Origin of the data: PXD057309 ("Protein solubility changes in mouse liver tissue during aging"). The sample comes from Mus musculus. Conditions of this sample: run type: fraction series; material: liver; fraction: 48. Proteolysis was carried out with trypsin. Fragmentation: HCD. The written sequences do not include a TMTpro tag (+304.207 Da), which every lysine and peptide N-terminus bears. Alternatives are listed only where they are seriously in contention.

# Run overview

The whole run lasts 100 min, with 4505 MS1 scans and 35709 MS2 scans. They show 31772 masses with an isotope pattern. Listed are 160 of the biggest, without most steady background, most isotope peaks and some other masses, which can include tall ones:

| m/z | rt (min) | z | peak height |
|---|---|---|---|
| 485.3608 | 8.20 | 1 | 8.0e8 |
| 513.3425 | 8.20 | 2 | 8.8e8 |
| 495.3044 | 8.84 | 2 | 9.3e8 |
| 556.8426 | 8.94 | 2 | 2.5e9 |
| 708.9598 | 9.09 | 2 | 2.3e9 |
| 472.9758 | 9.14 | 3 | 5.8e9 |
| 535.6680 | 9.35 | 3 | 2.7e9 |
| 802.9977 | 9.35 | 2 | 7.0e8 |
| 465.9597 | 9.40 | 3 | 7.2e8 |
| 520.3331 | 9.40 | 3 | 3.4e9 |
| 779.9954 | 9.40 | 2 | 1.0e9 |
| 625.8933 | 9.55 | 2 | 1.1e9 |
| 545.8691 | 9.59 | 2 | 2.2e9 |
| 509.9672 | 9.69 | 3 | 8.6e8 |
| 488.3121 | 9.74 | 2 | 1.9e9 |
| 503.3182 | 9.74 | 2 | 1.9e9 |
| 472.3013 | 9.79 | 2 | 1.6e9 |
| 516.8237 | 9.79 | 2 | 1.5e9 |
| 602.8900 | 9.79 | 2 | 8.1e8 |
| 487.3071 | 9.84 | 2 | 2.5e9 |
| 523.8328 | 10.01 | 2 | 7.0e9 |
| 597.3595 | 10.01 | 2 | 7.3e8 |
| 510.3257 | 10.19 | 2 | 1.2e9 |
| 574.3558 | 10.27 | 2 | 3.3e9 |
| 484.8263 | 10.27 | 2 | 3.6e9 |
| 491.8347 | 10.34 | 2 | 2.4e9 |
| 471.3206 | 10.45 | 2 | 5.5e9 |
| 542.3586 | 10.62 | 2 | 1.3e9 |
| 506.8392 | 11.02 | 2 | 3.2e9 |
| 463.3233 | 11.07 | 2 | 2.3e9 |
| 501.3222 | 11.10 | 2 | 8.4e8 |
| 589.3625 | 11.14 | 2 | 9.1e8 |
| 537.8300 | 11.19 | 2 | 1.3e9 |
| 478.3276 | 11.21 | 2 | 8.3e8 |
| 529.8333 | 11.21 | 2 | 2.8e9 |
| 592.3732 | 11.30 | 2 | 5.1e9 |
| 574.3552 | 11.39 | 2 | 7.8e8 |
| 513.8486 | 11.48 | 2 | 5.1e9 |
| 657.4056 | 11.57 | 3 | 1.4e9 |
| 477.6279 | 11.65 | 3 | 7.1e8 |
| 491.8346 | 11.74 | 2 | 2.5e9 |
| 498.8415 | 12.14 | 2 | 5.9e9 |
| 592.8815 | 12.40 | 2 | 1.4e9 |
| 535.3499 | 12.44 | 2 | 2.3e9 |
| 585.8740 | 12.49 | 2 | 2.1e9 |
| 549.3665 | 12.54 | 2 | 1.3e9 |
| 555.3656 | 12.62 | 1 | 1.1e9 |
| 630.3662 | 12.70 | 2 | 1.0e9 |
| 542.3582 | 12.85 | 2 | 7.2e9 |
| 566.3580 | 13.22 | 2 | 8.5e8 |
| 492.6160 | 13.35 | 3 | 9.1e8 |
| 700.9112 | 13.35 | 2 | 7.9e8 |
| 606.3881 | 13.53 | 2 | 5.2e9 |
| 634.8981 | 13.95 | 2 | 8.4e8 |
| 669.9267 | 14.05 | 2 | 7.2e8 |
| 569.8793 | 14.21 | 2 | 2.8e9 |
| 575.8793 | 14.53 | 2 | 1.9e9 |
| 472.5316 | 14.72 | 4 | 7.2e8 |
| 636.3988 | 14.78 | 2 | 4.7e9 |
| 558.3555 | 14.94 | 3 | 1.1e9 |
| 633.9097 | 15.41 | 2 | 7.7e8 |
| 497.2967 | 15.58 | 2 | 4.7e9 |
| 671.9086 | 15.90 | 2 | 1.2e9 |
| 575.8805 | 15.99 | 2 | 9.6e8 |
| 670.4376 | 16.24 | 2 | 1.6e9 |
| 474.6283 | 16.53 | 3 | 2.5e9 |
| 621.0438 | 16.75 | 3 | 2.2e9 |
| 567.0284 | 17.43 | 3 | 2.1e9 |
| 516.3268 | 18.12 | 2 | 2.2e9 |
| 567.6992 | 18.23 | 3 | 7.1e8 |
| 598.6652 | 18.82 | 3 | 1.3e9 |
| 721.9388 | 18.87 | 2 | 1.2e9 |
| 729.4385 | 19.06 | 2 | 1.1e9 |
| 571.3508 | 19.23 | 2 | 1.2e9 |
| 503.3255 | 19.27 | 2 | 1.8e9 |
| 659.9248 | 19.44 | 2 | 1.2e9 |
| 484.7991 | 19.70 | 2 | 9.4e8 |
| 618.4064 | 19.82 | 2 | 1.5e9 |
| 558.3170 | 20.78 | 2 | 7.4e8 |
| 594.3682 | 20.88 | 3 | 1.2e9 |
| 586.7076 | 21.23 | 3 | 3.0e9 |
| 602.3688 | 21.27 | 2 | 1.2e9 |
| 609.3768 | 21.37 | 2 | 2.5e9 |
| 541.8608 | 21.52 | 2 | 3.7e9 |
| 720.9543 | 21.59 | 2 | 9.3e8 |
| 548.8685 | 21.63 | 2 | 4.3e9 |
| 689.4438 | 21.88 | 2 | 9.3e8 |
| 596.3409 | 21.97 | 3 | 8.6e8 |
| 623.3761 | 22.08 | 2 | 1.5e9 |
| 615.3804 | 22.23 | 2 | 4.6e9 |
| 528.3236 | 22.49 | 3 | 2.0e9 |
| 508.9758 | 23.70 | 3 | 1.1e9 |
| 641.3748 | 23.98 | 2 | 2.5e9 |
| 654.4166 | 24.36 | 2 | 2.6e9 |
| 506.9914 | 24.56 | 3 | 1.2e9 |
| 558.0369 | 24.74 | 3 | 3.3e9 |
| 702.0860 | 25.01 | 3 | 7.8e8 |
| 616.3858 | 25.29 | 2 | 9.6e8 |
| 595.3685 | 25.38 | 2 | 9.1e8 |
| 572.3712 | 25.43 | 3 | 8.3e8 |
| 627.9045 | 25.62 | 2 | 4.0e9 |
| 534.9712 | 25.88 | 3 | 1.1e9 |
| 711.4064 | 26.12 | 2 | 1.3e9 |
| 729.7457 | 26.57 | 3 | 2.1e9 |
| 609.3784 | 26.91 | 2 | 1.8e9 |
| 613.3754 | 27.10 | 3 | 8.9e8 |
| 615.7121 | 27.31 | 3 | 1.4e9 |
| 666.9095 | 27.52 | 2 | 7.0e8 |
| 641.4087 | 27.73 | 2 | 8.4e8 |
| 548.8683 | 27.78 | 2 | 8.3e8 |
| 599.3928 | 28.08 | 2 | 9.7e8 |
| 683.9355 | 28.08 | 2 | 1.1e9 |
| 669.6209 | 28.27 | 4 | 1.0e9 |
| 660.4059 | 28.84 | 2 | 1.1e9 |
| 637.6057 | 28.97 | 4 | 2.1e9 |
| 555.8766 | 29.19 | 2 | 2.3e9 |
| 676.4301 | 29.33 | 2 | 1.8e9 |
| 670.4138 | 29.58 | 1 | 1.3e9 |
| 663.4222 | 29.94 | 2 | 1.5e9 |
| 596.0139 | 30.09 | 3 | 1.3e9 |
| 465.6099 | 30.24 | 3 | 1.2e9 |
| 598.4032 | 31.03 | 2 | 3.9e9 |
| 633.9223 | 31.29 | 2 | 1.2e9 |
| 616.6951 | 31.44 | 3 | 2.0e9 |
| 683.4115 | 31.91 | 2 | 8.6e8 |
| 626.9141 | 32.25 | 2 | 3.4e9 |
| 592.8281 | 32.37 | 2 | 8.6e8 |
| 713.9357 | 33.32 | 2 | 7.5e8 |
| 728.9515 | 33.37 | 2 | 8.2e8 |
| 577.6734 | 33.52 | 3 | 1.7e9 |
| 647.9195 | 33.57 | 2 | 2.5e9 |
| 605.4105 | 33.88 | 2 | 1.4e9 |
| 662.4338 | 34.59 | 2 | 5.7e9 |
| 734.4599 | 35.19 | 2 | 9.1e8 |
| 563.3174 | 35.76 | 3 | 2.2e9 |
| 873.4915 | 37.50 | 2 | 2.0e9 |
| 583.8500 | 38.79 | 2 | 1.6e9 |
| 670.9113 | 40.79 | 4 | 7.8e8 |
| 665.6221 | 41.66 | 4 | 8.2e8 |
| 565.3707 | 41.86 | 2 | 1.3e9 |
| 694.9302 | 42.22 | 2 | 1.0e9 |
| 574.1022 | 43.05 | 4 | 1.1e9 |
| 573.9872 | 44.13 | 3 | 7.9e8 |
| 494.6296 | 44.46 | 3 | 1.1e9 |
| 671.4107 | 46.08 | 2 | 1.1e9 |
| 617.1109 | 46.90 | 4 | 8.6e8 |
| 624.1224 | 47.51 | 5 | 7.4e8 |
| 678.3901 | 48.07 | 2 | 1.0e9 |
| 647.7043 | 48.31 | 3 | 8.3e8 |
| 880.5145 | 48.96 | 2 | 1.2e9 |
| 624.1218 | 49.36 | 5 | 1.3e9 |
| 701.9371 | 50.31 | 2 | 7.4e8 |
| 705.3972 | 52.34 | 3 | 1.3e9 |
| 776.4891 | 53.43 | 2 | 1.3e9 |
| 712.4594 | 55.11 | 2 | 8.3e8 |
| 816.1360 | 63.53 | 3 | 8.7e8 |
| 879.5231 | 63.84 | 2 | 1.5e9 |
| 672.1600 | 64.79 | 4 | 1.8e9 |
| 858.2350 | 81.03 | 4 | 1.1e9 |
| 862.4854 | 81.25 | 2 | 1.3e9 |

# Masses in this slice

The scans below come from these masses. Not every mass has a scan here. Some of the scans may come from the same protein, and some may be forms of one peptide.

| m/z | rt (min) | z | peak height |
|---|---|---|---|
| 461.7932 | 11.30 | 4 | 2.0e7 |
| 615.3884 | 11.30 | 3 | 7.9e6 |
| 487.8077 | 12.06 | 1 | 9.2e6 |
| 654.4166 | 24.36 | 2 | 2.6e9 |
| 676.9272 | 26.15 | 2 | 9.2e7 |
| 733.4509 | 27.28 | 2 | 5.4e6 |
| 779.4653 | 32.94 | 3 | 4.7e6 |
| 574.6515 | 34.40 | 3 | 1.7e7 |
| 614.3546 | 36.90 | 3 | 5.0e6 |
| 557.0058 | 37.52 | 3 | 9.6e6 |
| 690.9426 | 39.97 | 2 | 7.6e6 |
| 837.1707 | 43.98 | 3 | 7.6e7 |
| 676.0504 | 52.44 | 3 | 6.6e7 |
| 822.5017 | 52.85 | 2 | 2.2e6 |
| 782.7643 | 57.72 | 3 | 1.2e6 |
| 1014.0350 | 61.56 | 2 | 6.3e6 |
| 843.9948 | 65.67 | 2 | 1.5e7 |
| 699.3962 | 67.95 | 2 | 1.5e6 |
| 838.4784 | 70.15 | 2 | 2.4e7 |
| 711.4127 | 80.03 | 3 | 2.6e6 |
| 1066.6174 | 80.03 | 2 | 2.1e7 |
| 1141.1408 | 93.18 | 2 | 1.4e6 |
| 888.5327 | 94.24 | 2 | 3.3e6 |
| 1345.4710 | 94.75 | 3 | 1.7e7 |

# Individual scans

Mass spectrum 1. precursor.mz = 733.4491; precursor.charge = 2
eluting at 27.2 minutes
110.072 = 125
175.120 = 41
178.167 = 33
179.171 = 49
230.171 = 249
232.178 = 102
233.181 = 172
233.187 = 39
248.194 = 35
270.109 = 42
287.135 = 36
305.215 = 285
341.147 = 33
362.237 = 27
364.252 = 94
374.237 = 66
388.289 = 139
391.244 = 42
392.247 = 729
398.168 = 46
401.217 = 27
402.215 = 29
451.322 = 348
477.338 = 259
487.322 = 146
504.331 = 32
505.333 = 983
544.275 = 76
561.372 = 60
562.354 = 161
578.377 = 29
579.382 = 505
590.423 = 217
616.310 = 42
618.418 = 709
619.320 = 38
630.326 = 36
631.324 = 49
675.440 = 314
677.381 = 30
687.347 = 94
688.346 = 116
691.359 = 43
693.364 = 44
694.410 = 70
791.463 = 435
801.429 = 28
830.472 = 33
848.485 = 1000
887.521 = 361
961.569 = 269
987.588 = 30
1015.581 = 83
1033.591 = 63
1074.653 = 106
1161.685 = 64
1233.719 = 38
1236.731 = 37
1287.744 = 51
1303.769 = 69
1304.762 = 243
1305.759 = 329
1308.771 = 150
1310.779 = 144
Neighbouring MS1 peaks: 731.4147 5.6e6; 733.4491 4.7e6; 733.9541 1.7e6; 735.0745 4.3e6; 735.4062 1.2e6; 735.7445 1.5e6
Assignments: 270.109 -> int GPD, 305.215 -> tag ion, 341.147 -> int PDQ, 364.252 -> a1+, 392.247 -> b1+, 398.168 -> int GPDQ, 451.322 -> y1+, 477.338 -> a2+, 487.322 -> b2-H2O+, 505.333 -> b2+, 561.372 -> y2-H2O+, 562.354 -> y2-NH3+, 579.382 -> y2+, 590.423 -> a3+, 618.418 -> b3+, 675.440 -> b4+, 677.381 -> y3-NH3+, 694.410 -> y3+, 791.463 -> y4+, 830.472 -> y5-H2O+, 848.485 -> y5+, 887.521 -> b6+, 961.569 -> y6+, 987.588 -> a7+, 1015.581 -> b7+, 1074.653 -> y7+
Top candidate: SLIGPDQK (99%)
Source protein: Dedicator of cytokinesis protein 7 (Dock7, Q8R1A4)

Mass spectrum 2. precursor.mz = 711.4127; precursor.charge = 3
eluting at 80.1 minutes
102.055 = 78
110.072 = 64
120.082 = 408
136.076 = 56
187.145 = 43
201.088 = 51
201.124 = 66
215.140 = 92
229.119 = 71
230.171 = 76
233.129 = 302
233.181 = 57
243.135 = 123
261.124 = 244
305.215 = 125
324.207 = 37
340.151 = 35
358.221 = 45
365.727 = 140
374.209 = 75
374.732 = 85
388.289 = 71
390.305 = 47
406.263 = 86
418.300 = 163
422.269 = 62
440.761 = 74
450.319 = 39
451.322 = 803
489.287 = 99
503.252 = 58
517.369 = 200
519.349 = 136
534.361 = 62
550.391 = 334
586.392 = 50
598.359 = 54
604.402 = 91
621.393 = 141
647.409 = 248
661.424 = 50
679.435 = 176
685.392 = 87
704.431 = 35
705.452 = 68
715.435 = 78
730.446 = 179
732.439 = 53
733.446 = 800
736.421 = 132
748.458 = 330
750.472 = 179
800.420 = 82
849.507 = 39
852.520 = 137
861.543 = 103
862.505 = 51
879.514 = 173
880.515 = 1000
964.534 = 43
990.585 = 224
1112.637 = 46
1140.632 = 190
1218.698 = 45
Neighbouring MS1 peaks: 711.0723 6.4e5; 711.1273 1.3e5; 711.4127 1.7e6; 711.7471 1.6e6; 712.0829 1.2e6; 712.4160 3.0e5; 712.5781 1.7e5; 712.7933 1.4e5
Assignments: 102.055 -> Imm-E, 120.082 -> Imm-F, 136.076 -> Imm-Y, 201.088 -> int EA, 201.124 -> int EV-CO, 215.140 -> int IE-CO, 229.119 -> int EV, 233.129 -> int PY-CO, 243.135 -> int IE, 261.124 -> int PY, 305.215 -> tag ion, 374.209 -> int PYI, 390.305 -> a1+, 418.300 -> b1+, 451.322 -> y1+, 503.252 -> int PYIE, 517.369 -> b2+, 550.391 -> y2+, 586.392 -> b3-H2O+, 604.402 -> b3+, 661.424 -> y3-H2O+, 679.435 -> y3+, 705.452 -> a4+, 715.435 -> b4-H2O+, 733.446 -> b4+, 750.472 -> y4+, 852.520 -> a5+, 862.505 -> b5-H2O+, 879.514 -> y5+, 880.515 -> b5+, 1112.637 -> a7+, 1140.632 -> b7+
Top candidate: LVSEFPYIEAEVK (99%)
Source protein: Glycerol-3-phosphate dehydrogenase, mitochondrial (Gpd2, Q64521)
Looks chimeric with: TLQTLEIDLDSM(+15.99)K (3+, m/z 711.07): 519.349 -> b2+, 598.359 -> y2+, 647.409 -> b3+, 685.392 -> y3+, 748.458 -> b4+, 800.420 -> y4+, 861.543 -> b5+, 990.585 -> b6+, 1218.698 -> b8+

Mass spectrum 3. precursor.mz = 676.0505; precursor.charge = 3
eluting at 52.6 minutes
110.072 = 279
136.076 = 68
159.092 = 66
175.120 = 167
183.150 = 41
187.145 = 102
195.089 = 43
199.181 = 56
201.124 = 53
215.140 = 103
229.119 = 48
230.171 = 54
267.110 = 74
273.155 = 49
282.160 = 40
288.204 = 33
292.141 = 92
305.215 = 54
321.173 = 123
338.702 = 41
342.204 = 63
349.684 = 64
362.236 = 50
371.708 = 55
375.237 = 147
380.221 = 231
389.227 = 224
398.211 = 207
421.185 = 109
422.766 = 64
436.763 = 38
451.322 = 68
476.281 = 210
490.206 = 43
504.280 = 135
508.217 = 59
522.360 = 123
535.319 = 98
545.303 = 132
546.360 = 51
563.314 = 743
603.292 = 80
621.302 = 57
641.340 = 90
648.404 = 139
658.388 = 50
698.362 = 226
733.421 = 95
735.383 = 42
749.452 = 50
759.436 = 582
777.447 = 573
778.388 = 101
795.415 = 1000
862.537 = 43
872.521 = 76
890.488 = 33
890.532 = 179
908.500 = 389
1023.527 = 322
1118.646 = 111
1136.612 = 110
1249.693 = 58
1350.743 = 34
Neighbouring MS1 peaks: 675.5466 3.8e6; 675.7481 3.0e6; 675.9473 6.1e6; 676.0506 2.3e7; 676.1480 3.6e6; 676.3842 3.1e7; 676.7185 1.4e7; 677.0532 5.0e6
Assignments: 110.072 -> Imm-H, 175.120 -> y1+, 187.145 -> int LT-CO, 195.089 -> int GH, 201.124 -> int SL, 215.140 -> int LT, 229.119 -> int ID, 267.110 -> int HE, 288.204 -> y2+, 292.141 -> int PGH, 305.215 -> tag ion, 321.173 -> y5++, 342.204 -> int LID, 349.684 -> y6++, 362.236 -> b1+, 375.237 -> y3+, 398.211 -> y7++, 421.185 -> int PGHE, 476.281 -> b2+, 504.280 -> y4+, 508.217 -> int PGHES, 535.319 -> a3+, 545.303 -> b3-H2O+, 563.314 -> b3+, 621.302 -> int PGHESL, 641.340 -> y5+, 658.388 -> b4-H2O+, 698.362 -> y6+, 749.452 -> a5+, 759.436 -> b5-H2O+, 777.447 -> b5+, 778.388 -> y7-NH3+, 795.415 -> y7+, 862.537 -> a6+, 872.521 -> b6-H2O+, 890.488 -> y8-H2O+, 890.532 -> b6+, 908.500 -> y8+, 1023.527 -> y9+, 1118.646 -> b8+, 1136.612 -> y10+, 1249.693 -> y11+, 1350.743 -> y12+
Top candidate: GNSLTLIDLPGHESLR (99%)
Source protein: Signal recognition particle receptor subunit beta (Srprb, P47758)

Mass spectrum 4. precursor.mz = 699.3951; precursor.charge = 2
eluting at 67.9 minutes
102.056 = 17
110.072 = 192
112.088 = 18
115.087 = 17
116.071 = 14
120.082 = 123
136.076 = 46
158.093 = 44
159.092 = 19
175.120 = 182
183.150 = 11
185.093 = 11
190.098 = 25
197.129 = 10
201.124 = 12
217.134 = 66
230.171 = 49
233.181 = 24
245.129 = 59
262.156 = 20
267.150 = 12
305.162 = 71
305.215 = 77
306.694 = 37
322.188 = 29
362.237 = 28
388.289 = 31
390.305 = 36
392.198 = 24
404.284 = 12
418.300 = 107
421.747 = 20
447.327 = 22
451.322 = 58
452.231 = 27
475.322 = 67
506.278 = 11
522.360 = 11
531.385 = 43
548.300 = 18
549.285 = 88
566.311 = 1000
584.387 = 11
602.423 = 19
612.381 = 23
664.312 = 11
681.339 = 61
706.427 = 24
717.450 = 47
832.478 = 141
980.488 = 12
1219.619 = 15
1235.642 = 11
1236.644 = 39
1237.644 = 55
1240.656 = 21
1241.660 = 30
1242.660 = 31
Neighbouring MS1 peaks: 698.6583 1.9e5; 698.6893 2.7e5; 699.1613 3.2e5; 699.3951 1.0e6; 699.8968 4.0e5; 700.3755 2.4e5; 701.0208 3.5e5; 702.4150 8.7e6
Assignments: 112.088 -> Imm-R-NH3, 120.082 -> Imm-F, 158.093 -> y1-NH3+, 175.120 -> y1+, 217.134 -> int PF-CO, 245.129 -> int PF, 305.162 -> y2-NH3+, 305.215 -> tag ion, 322.188 -> y2+, 390.305 -> a1+, 392.198 -> int PFF, 418.300 -> b1+, 452.231 -> y3-NH3+, 531.385 -> b2+, 548.300 -> y4-H2O+, 549.285 -> y4-NH3+, 566.311 -> y4+, 602.423 -> b3+, 664.312 -> y5-NH3+, 681.339 -> y5+, 717.450 -> b4+, 832.478 -> b5+, 980.488 -> y8+
Top candidate: LLADDPFFR (99%)
Source protein: Atypical kinase COQ8B, mitochondrial (Coq8b, Q566J8)

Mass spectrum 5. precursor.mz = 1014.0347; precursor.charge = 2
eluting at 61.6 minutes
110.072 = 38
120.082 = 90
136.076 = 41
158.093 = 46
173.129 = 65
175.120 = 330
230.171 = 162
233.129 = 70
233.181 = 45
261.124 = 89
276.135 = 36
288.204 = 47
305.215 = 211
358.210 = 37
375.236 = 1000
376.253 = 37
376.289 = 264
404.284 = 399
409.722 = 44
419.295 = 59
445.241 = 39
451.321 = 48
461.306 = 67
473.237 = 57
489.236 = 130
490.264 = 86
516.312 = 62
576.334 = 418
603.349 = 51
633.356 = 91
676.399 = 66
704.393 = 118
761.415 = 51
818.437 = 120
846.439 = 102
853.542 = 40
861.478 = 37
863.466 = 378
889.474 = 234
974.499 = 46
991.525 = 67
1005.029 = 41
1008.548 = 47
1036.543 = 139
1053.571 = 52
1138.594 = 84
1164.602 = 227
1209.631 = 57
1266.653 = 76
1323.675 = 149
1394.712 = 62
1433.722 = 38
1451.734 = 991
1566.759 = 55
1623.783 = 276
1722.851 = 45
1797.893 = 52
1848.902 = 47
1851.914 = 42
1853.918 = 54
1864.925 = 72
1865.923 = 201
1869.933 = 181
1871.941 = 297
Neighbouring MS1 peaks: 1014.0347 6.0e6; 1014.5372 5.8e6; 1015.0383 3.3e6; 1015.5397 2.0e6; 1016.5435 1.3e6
Assignments: 120.082 -> Imm-F, 136.076 -> Imm-Y, 158.093 -> y1-NH3+, 175.120 -> y1+, 233.129 -> int PY-CO, 261.124 -> int PY, 276.135 -> int FQ, 288.204 -> y2+, 305.215 -> tag ion, 358.210 -> y3-NH3+, 375.236 -> y3+, 376.289 -> a1+, 404.284 -> b1+, 461.306 -> b2+, 473.237 -> y4-NH3+, 489.236 -> int PYLD, 490.264 -> y4+, 576.334 -> b3+, 603.349 -> y5+, 633.356 -> b4+, 676.399 -> a5+, 704.393 -> b5+, 761.415 -> b6+, 818.437 -> b7+, 846.439 -> y7-NH3+, 861.478 -> a8+, 863.466 -> y7+, 889.474 -> b8+, 974.499 -> y8-NH3+, 991.525 -> y8+, 1005.029 -> precursor-H2O++, 1008.548 -> a9+, 1036.543 -> b9+, 1138.594 -> y9+, 1164.602 -> b10+, 1209.631 -> y10+, 1266.653 -> y11+, 1323.675 -> y12+, 1394.712 -> y13+, 1433.722 -> y14-H2O+, 1451.734 -> y14+, 1566.759 -> y15+, 1623.783 -> y16+, 1722.851 -> b15-NH3+
Top candidate: VGDGAGGAFQPYLDSLR (99%)
Source protein: Signal recognition particle receptor subunit beta (Srprb, P47758)

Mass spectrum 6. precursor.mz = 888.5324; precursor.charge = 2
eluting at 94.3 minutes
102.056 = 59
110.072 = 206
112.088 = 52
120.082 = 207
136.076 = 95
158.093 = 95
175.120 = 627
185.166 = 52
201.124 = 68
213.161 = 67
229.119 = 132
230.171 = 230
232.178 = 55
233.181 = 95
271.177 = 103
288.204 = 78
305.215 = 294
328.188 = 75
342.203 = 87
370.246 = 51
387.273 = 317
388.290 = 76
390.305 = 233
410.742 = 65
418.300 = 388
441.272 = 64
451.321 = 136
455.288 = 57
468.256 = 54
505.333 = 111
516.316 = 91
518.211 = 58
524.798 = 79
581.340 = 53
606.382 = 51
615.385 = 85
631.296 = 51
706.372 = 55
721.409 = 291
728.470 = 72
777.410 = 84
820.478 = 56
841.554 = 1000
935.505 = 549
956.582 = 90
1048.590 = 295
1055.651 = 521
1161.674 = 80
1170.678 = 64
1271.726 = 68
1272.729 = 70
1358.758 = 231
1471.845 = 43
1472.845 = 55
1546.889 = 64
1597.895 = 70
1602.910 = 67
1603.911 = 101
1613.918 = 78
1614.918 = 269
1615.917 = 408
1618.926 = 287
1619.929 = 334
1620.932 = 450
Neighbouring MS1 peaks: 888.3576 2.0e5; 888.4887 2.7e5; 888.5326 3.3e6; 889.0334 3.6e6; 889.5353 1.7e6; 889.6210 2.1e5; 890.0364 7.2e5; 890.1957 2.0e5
Assignments: 102.056 -> Imm-E, 112.088 -> Imm-R-NH3, 158.093 -> y1-NH3+, 175.120 -> y1+, 185.166 -> int IV-CO, 201.124 -> int DL-CO, 213.161 -> int IV, 229.119 -> int DL, 271.177 -> y2-NH3+, 288.204 -> y2+, 305.215 -> tag ion, 328.188 -> int VDL, 342.203 -> int DLI, 370.246 -> y3-NH3+, 387.273 -> y3+, 390.305 -> a1+, 418.300 -> b1+, 441.272 -> int VDLI, 455.288 -> int LIVE, 505.333 -> b2+, 516.316 -> y4+, 606.382 -> b3+, 615.385 -> y5+, 721.409 -> b4+, 728.470 -> y6+, 820.478 -> b5+, 841.554 -> y7+, 935.505 -> b6+, 956.582 -> y8+, 1048.590 -> b7+, 1055.651 -> y9+, 1161.674 -> b8+, 1170.678 -> y10+, 1271.726 -> y11+, 1272.729 -> y11+ M+1, 1358.758 -> y12+
Top candidate: LSTDVDLIVEVLR (99%)
Source protein: La-related protein 4B (Larp4b, Q6A0A2)

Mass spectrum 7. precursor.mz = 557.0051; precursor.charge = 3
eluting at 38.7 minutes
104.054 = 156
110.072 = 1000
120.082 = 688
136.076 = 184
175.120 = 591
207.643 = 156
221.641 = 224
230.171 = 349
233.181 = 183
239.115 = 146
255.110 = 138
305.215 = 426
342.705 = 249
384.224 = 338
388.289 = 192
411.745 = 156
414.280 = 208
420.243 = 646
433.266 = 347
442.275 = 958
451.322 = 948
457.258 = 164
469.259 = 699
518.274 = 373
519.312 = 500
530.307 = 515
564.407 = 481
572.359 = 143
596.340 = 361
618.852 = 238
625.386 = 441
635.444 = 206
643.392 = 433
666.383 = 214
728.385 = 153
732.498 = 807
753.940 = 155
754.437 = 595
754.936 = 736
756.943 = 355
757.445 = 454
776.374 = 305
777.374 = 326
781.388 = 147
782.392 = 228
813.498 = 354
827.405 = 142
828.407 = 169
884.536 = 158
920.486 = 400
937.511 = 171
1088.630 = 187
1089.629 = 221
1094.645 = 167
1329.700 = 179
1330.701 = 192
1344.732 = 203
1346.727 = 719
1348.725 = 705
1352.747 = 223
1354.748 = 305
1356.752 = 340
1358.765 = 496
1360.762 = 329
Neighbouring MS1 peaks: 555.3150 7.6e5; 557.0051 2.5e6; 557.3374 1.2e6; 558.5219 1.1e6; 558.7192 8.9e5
Assignments: 120.082 -> Imm-F, 305.215 -> tag ion, 411.745 -> b4++, 420.243 -> b1+, 451.322 -> y1+, 469.259 -> b5++, 518.274 -> int VFRD, 519.312 -> b2+, 564.407 -> y2+, 625.386 -> y8++, 635.444 -> y3+, 666.383 -> b3+, 732.498 -> y4+, 920.486 -> b5-NH3+, 937.511 -> b5+
Top candidate: DVFRDPALK (99%)
Source protein: Large ribosomal subunit protein eL27 (Rpl27, P61358)

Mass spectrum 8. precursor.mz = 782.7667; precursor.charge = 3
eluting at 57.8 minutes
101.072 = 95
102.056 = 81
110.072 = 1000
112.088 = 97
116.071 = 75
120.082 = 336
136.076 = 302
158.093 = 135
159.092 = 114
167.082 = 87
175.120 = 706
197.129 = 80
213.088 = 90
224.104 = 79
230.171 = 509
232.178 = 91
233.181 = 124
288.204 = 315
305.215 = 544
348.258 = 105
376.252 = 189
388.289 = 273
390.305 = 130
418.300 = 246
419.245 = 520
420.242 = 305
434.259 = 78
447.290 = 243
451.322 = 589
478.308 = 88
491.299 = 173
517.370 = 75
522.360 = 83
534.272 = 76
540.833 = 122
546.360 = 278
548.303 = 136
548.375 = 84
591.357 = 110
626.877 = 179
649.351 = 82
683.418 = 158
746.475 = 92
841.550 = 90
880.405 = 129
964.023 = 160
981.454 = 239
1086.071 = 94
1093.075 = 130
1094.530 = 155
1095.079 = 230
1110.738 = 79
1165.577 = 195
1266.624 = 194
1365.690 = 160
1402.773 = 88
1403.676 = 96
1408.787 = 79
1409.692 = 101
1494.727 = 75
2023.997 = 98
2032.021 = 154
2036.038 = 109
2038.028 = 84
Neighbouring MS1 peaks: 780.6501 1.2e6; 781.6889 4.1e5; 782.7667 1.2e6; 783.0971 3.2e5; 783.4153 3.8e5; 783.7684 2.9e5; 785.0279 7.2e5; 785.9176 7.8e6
Assignments: 101.072 -> Imm-Q, 102.056 -> Imm-E, 112.088 -> Imm-R-NH3, 158.093 -> y1-NH3+, 175.120 -> y1+, 288.204 -> y2+, 305.215 -> tag ion, 419.245 -> y3+, 420.242 -> b1+, 491.299 -> b3++, 534.272 -> y4+, 540.833 -> b4++, 591.357 -> b5++, 626.877 -> b6++, 683.418 -> b7++, 880.405 -> y7+, 964.023 -> y14++, 981.454 -> y8+, 1094.530 -> y9+, 1165.577 -> y10+, 1266.624 -> y11+, 1365.690 -> y12+, 1494.727 -> y13+
Top candidate: DKEVTALTSQMDMLR (99%)
Source protein: CAP-Gly domain-containing linker protein 2 (Clip2, Q9Z0H8)

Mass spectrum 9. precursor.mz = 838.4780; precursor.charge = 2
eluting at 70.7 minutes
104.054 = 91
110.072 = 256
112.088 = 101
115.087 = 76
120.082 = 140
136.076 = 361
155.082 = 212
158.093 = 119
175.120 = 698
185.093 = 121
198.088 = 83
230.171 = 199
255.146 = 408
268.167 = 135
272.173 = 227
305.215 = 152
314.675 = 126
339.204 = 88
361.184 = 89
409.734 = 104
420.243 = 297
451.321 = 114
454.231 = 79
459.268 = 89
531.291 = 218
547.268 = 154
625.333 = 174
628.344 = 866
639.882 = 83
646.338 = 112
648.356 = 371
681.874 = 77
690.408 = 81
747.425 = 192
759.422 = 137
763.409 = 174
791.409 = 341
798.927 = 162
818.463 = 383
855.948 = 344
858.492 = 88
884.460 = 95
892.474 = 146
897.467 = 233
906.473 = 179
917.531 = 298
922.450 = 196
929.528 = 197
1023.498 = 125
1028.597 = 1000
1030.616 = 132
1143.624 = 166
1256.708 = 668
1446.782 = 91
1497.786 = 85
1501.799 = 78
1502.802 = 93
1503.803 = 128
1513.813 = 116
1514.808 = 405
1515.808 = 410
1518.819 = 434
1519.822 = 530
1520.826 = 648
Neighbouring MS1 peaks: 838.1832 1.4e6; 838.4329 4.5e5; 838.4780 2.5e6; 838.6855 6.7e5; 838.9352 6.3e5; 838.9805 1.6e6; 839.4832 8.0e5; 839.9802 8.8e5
Assignments: 104.054 -> Imm-M, 112.088 -> Imm-R-NH3, 158.093 -> y1-NH3+, 175.120 -> y1+, 255.146 -> y2-NH3+, 272.173 -> y2+, 305.215 -> tag ion, 420.243 -> b1+, 547.268 -> y5+, 646.338 -> y6+, 648.356 -> b3+, 747.425 -> b4+, 759.422 -> y7+, 818.463 -> b5+, 858.492 -> y8+, 917.531 -> b6+, 929.528 -> y9+, 1028.597 -> y10+, 1030.616 -> b7+, 1143.624 -> y11+, 1256.708 -> y12+
Top candidate: DLDVAVLVGSMPR (99%)
Source protein: Malate dehydrogenase, cytoplasmic (Mdh1, P14152)

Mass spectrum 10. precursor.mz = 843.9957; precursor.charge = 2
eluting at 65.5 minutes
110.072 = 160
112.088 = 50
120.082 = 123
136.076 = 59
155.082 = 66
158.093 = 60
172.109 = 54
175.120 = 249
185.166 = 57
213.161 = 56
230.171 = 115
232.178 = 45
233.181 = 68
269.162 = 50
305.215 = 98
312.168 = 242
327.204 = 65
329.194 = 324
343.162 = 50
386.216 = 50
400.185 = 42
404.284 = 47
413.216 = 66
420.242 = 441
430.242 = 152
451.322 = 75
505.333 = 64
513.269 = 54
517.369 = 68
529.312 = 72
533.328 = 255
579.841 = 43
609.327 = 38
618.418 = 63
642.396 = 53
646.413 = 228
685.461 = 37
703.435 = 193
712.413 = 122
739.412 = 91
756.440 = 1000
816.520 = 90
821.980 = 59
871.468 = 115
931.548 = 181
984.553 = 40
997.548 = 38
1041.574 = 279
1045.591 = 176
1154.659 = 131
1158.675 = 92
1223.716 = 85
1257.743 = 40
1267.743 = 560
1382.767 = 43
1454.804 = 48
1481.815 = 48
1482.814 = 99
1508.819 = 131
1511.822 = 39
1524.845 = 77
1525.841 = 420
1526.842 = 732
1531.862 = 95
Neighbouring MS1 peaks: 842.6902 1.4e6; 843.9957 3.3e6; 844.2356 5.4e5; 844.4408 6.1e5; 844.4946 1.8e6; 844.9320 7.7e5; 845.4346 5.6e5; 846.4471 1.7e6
Assignments: 112.088 -> Imm-R-NH3, 155.082 -> int PG, 158.093 -> y1-NH3+, 175.120 -> y1+, 185.166 -> int LV-CO, 213.161 -> int LV, 305.215 -> tag ion, 312.168 -> y3-NH3+, 327.204 -> int NLV, 329.194 -> y3+, 343.162 -> int IDN, 400.185 -> int GIDN, 413.216 -> y4-NH3+, 420.242 -> b1+, 430.242 -> y4+, 505.333 -> a2+, 529.312 -> y5+, 533.328 -> b2+, 618.418 -> a3+, 642.396 -> y6+, 646.413 -> b3+, 703.435 -> b4+, 739.412 -> y7-NH3+, 756.440 -> y7+, 816.520 -> b5+, 871.468 -> y8+, 931.548 -> b6+, 984.553 -> y9+, 1041.574 -> y10+, 1045.591 -> b7+, 1154.659 -> y11+, 1158.675 -> b8+, 1257.743 -> b9+, 1267.743 -> y12+
Top candidate: DLIGIDNLVTPGR (99%)
Source protein: FERM, ARHGEF and pleckstrin domain-containing protein 1 (Farp1, F8VPU2)

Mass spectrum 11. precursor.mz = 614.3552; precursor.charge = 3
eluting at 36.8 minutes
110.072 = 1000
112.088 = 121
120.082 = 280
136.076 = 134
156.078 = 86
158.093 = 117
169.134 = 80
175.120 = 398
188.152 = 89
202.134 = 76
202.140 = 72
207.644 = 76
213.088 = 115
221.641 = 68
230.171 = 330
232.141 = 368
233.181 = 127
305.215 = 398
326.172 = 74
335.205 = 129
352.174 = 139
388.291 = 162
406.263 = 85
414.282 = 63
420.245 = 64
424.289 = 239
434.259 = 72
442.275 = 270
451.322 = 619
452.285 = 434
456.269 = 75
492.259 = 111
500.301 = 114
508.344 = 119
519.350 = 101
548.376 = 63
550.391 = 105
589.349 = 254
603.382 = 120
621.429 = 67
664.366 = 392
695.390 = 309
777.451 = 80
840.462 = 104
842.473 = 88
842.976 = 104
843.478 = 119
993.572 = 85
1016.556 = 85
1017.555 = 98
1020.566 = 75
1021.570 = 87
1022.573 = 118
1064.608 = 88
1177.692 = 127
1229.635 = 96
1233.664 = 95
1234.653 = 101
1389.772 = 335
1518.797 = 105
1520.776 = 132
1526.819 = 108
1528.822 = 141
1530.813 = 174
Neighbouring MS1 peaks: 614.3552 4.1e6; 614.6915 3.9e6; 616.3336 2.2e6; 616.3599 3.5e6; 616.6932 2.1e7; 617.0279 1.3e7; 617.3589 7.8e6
Assignments: 112.088 -> Imm-R-NH3, 120.082 -> Imm-F, 158.093 -> y1-NH3+, 175.120 -> y1+, 232.141 -> y2+, 305.215 -> tag ion, 326.172 -> int PDL, 424.289 -> a1+, 452.285 -> b1+, 589.349 -> y8++, 664.366 -> b3+, 695.390 -> y10++, 777.451 -> b4+, 993.572 -> y6+, 1064.608 -> y7+, 1177.692 -> y8+, 1389.772 -> y10+
Top candidate: FPDLAAEKEGR (99%)
Source protein: Coiled-coil domain-containing protein 25 (Ccdc25, Q78PG9)

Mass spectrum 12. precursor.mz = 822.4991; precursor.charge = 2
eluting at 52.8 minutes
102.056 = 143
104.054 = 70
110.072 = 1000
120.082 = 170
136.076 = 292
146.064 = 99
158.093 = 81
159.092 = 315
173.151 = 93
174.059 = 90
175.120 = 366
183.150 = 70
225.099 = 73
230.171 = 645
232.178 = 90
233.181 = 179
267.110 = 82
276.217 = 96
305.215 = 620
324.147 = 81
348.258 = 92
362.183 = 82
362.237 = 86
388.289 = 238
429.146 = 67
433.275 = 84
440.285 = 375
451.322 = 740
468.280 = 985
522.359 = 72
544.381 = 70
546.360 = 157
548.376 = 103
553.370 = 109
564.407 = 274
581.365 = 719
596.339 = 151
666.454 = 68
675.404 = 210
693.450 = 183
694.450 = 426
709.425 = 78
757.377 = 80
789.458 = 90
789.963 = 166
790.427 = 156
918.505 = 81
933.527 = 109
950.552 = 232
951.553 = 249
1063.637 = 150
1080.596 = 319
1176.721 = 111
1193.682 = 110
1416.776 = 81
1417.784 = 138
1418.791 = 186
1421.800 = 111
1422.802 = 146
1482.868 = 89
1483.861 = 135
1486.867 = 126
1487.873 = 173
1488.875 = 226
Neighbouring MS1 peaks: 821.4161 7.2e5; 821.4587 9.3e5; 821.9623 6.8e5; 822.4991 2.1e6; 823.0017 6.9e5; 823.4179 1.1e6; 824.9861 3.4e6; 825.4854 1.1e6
Assignments: 102.056 -> Imm-E, 136.076 -> Imm-Y, 305.215 -> tag ion, 440.285 -> a1+, 451.322 -> y1+, 468.280 -> b1+, 553.370 -> a2+, 581.365 -> b2+, 666.454 -> a3+, 693.450 -> y3+, 694.450 -> b3+, 950.552 -> y5+, 951.553 -> b5+, 1063.637 -> y6+, 1176.721 -> y7+, 1193.682 -> b7+
Top candidate: YLLEQLEK (65%) or YLLEQELK (30%)
Two adjacent residues could be the other way round.
Source protein: Receptor-type tyrosine-protein phosphatase delta (Ptprd, Q64487), if the peptide is right

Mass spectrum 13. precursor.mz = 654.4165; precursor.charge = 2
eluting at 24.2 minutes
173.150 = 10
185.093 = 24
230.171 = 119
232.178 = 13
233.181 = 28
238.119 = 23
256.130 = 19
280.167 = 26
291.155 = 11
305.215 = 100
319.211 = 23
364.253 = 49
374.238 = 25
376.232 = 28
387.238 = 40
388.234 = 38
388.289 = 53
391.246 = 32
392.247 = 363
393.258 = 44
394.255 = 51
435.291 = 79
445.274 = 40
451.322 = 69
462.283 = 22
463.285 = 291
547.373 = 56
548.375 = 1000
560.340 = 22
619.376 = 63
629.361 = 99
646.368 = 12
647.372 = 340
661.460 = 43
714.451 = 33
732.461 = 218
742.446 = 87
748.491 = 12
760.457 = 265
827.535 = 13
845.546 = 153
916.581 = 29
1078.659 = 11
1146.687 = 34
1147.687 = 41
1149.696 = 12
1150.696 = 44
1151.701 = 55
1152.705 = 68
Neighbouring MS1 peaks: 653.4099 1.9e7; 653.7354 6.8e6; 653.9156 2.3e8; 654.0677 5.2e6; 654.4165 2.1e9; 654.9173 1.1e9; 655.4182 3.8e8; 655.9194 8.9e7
Assignments: 185.093 -> int PS, 238.119 -> int APS-H2O, 256.130 -> int APS, 305.215 -> tag ion, 364.253 -> a1+, 392.247 -> b1+, 435.291 -> a2+, 445.274 -> b2-H2O+, 451.322 -> y1+, 463.285 -> b2+, 548.375 -> y2+, 560.340 -> b3+, 619.376 -> a4+, 629.361 -> b4-H2O+, 647.372 -> b4+, 661.460 -> y3+, 732.461 -> a5+, 742.446 -> b5-H2O+, 748.491 -> y4+, 760.457 -> b5+, 827.535 -> y5-H2O+, 845.546 -> y5+, 916.581 -> y6+
Top candidate: SAPSIPK (99%)
Source protein: Malate dehydrogenase, cytoplasmic (Mdh1, P14152)

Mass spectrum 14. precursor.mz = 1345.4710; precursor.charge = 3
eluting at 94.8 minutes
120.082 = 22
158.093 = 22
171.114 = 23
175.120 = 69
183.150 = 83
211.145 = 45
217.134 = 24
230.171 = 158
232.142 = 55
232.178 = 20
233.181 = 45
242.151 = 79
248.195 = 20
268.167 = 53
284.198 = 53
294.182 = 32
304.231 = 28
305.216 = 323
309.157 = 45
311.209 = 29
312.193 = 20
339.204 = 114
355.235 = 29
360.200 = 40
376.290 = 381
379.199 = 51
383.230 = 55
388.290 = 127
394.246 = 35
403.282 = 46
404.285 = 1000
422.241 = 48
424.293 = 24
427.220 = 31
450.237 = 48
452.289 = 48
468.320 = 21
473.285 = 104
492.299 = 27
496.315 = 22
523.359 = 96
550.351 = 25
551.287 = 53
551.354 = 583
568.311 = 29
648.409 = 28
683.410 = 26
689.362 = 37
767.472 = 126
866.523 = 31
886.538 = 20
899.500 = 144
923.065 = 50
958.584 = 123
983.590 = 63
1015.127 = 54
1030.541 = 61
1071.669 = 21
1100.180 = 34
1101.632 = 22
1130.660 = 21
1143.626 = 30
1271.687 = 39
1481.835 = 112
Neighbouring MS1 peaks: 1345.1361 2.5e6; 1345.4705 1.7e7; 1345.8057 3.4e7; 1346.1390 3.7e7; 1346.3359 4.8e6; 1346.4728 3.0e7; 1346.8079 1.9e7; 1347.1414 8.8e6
Assignments: 120.082 -> Imm-F, 158.093 -> y1-NH3+, 171.114 -> int IG, 175.120 -> y1+, 183.150 -> int PL-CO, 211.145 -> int PL, 232.142 -> y2+, 242.151 -> int IQ, 268.167 -> int PLG, 284.198 -> int IIG, 294.182 -> int PTL-H2O, 305.216 -> tag ion, 309.157 -> int PPN, 312.193 -> int PTL, 339.204 -> int IQP, 355.235 -> int LIQ, 360.200 -> y3+, 376.290 -> a1+, 383.230 -> int PTLA, 404.285 -> b1+, 422.241 -> int PPNL, 427.220 -> int PISE, 452.289 -> int LIQP, 473.285 -> y4+, 496.315 -> int PTLAI, 523.359 -> a2+, 551.287 -> int PPNLE, 551.354 -> b2+, 648.409 -> b3+, 689.362 -> y6+, 767.472 -> b8++, 866.523 -> b10++, 886.538 -> int PNLEK, 899.500 -> y8+, 923.065 -> b11++, 958.584 -> b12++, 983.590 -> int PPNLEK, 1015.127 -> b13++, 1030.541 -> y9+, 1071.669 -> b14++, 1100.180 -> b15++, 1101.632 -> b7+, 1143.626 -> y10+, 1271.687 -> y12+, 1481.835 -> y14+
Top candidate: VFPPNLEKPTLAIIGLIQPLGAIMPISELQGR (99%)
Source protein: Flavin-containing monooxygenase 5 (Fmo5, P97872)

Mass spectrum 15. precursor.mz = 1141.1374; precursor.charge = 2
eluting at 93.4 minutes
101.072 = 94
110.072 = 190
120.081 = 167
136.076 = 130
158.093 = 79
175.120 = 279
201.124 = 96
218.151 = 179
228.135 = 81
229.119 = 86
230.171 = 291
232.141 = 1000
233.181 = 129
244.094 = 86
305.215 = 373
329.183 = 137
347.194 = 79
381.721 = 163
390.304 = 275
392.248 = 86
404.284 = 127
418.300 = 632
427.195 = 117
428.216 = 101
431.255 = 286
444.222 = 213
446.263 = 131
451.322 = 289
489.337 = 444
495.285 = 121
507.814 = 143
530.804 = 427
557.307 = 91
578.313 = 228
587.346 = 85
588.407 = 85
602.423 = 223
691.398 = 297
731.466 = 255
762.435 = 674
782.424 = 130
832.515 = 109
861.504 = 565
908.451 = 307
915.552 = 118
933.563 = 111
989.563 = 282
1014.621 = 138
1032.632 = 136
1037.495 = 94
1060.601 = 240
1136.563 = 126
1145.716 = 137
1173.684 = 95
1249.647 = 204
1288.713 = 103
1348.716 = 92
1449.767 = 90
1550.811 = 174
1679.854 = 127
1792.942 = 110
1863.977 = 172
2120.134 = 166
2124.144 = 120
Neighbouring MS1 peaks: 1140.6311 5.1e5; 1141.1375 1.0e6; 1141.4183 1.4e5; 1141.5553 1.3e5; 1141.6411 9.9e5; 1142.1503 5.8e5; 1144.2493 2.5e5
Assignments: 136.076 -> Imm-Y, 158.093 -> y1-NH3+, 175.120 -> y1+, 201.124 -> int TV, 229.119 -> int VE, 232.141 -> y2+, 305.215 -> tag ion, 390.304 -> a1+, 418.300 -> b1+, 427.195 -> y4-NH3+, 444.222 -> y4+, 489.337 -> b2+, 557.307 -> y5+, 602.423 -> b3+, 731.466 -> b4+, 832.515 -> b5+, 908.451 -> y8+, 915.552 -> b6-H2O+, 933.563 -> b6+, 1014.621 -> b7-H2O+, 1032.632 -> b7+, 1037.495 -> y9+, 1136.563 -> y10+, 1145.716 -> b8+, 1249.647 -> y11+, 1348.716 -> y12+, 1449.767 -> y13+, 1550.811 -> y14+, 1679.854 -> y15+, 1792.942 -> y16+, 1863.977 -> y17+
Top candidate: LALETTVLVESYTLPDGR (99%)
Source protein: Actin-related protein 2 (Actr2, P61161)

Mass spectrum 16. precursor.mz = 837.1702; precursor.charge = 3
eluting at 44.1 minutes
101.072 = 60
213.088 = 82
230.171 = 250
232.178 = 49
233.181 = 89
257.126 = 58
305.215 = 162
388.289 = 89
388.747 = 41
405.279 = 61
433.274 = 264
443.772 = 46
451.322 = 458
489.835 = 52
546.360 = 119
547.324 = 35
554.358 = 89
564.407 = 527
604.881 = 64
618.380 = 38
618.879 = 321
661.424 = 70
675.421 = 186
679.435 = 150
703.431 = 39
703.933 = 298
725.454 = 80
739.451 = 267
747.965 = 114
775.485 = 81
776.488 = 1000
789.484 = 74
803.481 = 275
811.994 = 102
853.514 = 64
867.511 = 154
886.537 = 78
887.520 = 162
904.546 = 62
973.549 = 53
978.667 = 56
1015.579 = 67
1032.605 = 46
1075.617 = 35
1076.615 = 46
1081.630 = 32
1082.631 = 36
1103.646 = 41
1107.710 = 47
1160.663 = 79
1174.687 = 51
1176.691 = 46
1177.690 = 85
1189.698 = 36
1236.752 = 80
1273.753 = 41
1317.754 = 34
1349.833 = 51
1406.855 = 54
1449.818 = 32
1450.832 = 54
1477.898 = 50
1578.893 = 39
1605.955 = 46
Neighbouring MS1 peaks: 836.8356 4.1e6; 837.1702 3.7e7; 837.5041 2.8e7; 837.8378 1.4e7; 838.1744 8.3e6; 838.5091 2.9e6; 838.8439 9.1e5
Assignments: 101.072 -> Imm-Q, 213.088 -> int PD, 257.126 -> int QQ, 305.215 -> tag ion, 388.747 -> y4++, 405.279 -> a1+, 433.274 -> b1+, 443.772 -> y5-H2O++, 451.322 -> y1+, 489.835 -> b3++, 546.360 -> b2+, 554.358 -> b4++, 564.407 -> y2+, 618.879 -> b5++, 661.424 -> y3-H2O+, 675.421 -> b6++, 679.435 -> y3+, 703.933 -> b7++, 739.451 -> b8++, 776.488 -> y4+, 803.481 -> b9++, 867.511 -> b10++, 886.537 -> y5-H2O+, 887.520 -> y5-NH3+, 904.546 -> y5+, 973.549 -> b12++, 978.667 -> b3+, 1015.579 -> y6-NH3+, 1032.605 -> y6+, 1103.646 -> y7+, 1107.710 -> b4+, 1160.663 -> y8+, 1236.752 -> b5+, 1273.753 -> y9+, 1349.833 -> b6+, 1406.855 -> b7+, 1477.898 -> b8+, 1605.955 -> b9+
Top candidate: QLKEELGAQQPDLK (99%)
Source protein: Sepiapterin reductase (Spr, Q64105)

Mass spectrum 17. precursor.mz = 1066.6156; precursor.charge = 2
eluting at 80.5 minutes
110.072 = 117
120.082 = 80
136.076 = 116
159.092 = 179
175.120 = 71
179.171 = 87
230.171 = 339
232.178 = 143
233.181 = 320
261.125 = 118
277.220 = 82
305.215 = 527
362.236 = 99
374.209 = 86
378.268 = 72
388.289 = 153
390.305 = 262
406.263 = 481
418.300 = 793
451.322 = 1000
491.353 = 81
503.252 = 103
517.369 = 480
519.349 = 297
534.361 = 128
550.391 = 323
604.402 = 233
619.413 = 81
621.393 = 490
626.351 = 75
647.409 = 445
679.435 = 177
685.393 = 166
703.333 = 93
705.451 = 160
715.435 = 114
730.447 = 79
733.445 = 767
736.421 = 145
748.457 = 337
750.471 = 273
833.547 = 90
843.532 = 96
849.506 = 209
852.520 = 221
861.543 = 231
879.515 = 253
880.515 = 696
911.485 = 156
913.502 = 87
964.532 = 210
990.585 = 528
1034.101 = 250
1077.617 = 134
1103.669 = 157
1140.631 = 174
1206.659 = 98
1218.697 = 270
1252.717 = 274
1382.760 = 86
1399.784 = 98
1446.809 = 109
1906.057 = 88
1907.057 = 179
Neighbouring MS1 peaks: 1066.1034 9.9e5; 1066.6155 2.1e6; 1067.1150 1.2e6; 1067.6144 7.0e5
The same neutral mass as scan 2, at another charge and at about the same time. The peaks in common include that scan's b4+, b5+, b7+, y1+, y2+, y3+, y4+ and y5+.
Assignments: 120.082 -> Imm-F, 136.076 -> Imm-Y, 261.125 -> int PY, 305.215 -> tag ion, 374.209 -> int PYI, 390.305 -> a1+, 418.300 -> b1+, 451.322 -> y1+, 503.252 -> int PYIE, 517.369 -> b2+, 550.391 -> y2+, 604.402 -> b3+, 679.435 -> y3+, 703.333 -> int PYIEAE, 705.451 -> a4+, 715.435 -> b4-H2O+, 733.445 -> b4+, 750.471 -> y4+, 852.520 -> a5+, 879.515 -> y5+, 880.515 -> b5+, 1140.631 -> b7+, 1252.717 -> y8+, 1382.760 -> b9+, 1399.784 -> y9+
Top candidate: LVSEFPYIEAEVK (99%)
Source protein: Glycerol-3-phosphate dehydrogenase, mitochondrial (Gpd2, Q64521)

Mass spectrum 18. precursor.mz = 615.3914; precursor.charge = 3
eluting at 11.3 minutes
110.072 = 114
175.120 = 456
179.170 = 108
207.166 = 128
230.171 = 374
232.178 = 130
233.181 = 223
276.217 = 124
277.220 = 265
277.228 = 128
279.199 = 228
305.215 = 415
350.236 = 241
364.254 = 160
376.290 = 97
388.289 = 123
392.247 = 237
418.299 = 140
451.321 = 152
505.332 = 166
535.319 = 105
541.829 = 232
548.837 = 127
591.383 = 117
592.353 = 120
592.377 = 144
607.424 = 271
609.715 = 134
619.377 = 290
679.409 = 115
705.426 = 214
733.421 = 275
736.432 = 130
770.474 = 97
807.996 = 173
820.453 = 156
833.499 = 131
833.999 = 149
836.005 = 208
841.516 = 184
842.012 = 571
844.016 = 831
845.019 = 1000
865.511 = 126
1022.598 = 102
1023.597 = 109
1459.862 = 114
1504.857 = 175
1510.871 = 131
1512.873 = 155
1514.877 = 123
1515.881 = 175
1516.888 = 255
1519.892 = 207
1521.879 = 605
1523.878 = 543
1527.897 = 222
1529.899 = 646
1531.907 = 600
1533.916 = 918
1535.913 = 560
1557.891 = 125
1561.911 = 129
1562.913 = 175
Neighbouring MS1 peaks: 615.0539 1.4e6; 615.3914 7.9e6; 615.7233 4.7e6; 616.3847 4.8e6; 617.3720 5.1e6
Assignments: 175.120 -> y1+, 305.215 -> tag ion, 418.299 -> b1+, 607.424 -> y2+, 609.715 -> precursor-NH3+++, 705.426 -> y6-NH3++, 865.511 -> y4+
Top candidate: LKEEEKR (90%)
Source protein: Cullin-5 (Cul5, Q9D5V5) (or a close relative)

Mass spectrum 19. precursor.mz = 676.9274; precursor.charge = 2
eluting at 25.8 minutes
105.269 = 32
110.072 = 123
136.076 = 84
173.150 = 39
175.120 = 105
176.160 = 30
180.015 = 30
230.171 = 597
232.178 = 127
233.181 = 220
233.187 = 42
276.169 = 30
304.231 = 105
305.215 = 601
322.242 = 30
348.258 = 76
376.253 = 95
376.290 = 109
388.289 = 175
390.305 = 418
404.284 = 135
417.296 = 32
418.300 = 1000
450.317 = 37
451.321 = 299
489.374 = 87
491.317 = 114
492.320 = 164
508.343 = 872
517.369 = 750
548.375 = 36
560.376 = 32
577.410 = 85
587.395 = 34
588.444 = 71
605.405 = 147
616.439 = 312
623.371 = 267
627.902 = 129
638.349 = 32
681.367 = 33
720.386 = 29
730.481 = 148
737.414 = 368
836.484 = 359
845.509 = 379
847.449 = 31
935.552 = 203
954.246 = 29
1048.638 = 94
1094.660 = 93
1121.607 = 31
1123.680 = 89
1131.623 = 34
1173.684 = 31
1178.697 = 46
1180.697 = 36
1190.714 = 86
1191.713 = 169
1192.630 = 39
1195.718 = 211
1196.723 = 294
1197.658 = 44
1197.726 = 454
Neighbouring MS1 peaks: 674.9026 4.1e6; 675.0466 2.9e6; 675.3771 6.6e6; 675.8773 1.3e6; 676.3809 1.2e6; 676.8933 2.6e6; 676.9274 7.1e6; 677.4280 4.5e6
Assignments: 305.215 -> tag ion, 390.305 -> a1+, 418.300 -> b1+, 451.321 -> y1+, 489.374 -> a2+, 491.317 -> y2-NH3+, 508.343 -> y2+, 517.369 -> b2+, 588.444 -> a3+, 616.439 -> b3+, 623.371 -> y3+, 720.386 -> y4-NH3+, 730.481 -> b4+, 737.414 -> y4+, 836.484 -> y5+, 845.509 -> b5+, 935.552 -> y6+
Top candidate: LVVNDGK (99%)
Source protein: Adenosine 5'-monophosphoramidase HINT2 (Hint2, Q9D0S9)

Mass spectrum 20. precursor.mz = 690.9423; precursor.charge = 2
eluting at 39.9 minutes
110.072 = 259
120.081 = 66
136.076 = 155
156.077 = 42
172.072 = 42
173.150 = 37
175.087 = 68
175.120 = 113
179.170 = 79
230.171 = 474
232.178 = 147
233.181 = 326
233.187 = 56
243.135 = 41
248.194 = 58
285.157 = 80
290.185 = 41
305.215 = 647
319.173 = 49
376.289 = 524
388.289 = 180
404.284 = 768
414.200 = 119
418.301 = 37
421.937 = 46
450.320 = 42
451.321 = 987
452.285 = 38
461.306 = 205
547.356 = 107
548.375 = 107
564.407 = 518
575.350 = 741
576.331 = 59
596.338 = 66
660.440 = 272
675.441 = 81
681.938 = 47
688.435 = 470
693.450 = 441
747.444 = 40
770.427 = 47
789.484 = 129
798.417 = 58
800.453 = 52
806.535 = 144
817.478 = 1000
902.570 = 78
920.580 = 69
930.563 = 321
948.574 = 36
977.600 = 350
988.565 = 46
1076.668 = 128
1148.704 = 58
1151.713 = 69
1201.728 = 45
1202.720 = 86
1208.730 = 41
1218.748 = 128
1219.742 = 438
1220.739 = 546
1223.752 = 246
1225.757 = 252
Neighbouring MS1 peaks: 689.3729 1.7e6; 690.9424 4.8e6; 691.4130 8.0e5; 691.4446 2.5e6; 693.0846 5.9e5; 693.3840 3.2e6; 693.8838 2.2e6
Assignments: 172.072 -> int GN, 243.135 -> int IE, 285.157 -> int GNI, 305.215 -> tag ion, 376.289 -> a1+, 404.284 -> b1+, 414.200 -> int GNIE, 451.321 -> y1+, 461.306 -> b2+, 547.356 -> a3+, 564.407 -> y2+, 575.350 -> b3+, 660.440 -> a4+, 675.441 -> y3-H2O+, 681.938 -> precursor-H2O++, 688.435 -> b4+, 693.450 -> y3+, 789.484 -> a5+, 800.453 -> b5-NH3+, 806.535 -> y4+, 817.478 -> b5+, 902.570 -> y5-H2O+, 920.580 -> y5+, 930.563 -> b6+, 977.600 -> y6+
Top candidate: VGNIEIK (99%)
Source protein: Actin-related protein 2 (Actr2, P61161)

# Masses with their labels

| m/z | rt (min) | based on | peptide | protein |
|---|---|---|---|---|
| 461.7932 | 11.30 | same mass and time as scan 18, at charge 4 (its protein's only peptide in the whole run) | LKEEEKR | Cul5 (or a close relative) (rests on one peptide) |
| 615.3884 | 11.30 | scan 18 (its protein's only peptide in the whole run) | LKEEEKR | Cul5 (or a close relative) (rests on one peptide) |
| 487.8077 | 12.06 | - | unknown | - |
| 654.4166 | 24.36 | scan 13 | SAPSIPK | Mdh1 |
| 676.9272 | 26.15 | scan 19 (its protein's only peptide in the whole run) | LVVNDGK | Hint2 (rests on one peptide) |
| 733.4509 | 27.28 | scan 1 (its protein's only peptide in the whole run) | SLIGPDQK | Dock7 (rests on one peptide) |
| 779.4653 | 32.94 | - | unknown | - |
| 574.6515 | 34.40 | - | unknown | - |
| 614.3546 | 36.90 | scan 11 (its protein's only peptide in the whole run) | FPDLAAEKEGR | Ccdc25 (rests on one peptide) |
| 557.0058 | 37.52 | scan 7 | DVFRDPALK | Rpl27 |
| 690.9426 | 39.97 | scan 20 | VGNIEIK | Actr2 |
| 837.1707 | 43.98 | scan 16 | QLKEELGAQQPDLK | Spr |
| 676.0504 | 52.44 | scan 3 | GNSLTLIDLPGHESLR | Srprb |
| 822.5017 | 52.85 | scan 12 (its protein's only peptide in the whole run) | YLLEQLEK (uncertain) | Ptprd, if the peptide is right (rests on one peptide) |
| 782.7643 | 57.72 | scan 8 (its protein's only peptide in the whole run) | DKEVTALTSQMDMLR | Clip2 (rests on one peptide) |
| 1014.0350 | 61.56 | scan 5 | VGDGAGGAFQPYLDSLR | Srprb |
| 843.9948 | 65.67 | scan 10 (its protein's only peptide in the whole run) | DLIGIDNLVTPGR | Farp1 (rests on one peptide) |
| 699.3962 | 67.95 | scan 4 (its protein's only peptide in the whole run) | LLADDPFFR | Coq8b (rests on one peptide) |
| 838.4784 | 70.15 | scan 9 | DLDVAVLVGSMPR | Mdh1 |
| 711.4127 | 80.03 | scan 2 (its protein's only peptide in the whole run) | LVSEFPYIEAEVK | Gpd2 (rests on one peptide) |
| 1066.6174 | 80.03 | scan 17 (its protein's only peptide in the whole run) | LVSEFPYIEAEVK | Gpd2 (rests on one peptide) |
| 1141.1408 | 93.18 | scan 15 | LALETTVLVESYTLPDGR | Actr2 |
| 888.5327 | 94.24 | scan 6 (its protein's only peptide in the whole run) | LSTDVDLIVEVLR | Larp4b (rests on one peptide) |
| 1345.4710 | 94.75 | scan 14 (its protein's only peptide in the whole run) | VFPPNLEKPTLAIIGLIQPLGAIMPISELQGR | Fmo5 (rests on one peptide) |

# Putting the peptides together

- Scans 3 and 5: 2 peptides of Signal recognition particle receptor subunit beta (Srprb, P47758). These scans cover residues 9-25 and 108-123 of its 269 residues.
- Scans 9 and 13: 2 peptides of Malate dehydrogenase, cytoplasmic (Mdh1, P14152). These scans cover residues 80-92 and 143-149 of its 334 residues.
- Scans 15 and 20: 2 peptides of Actin-related protein 2 (Actr2, P61161). These scans cover residues 47-53 and 233-250 of its 394 residues.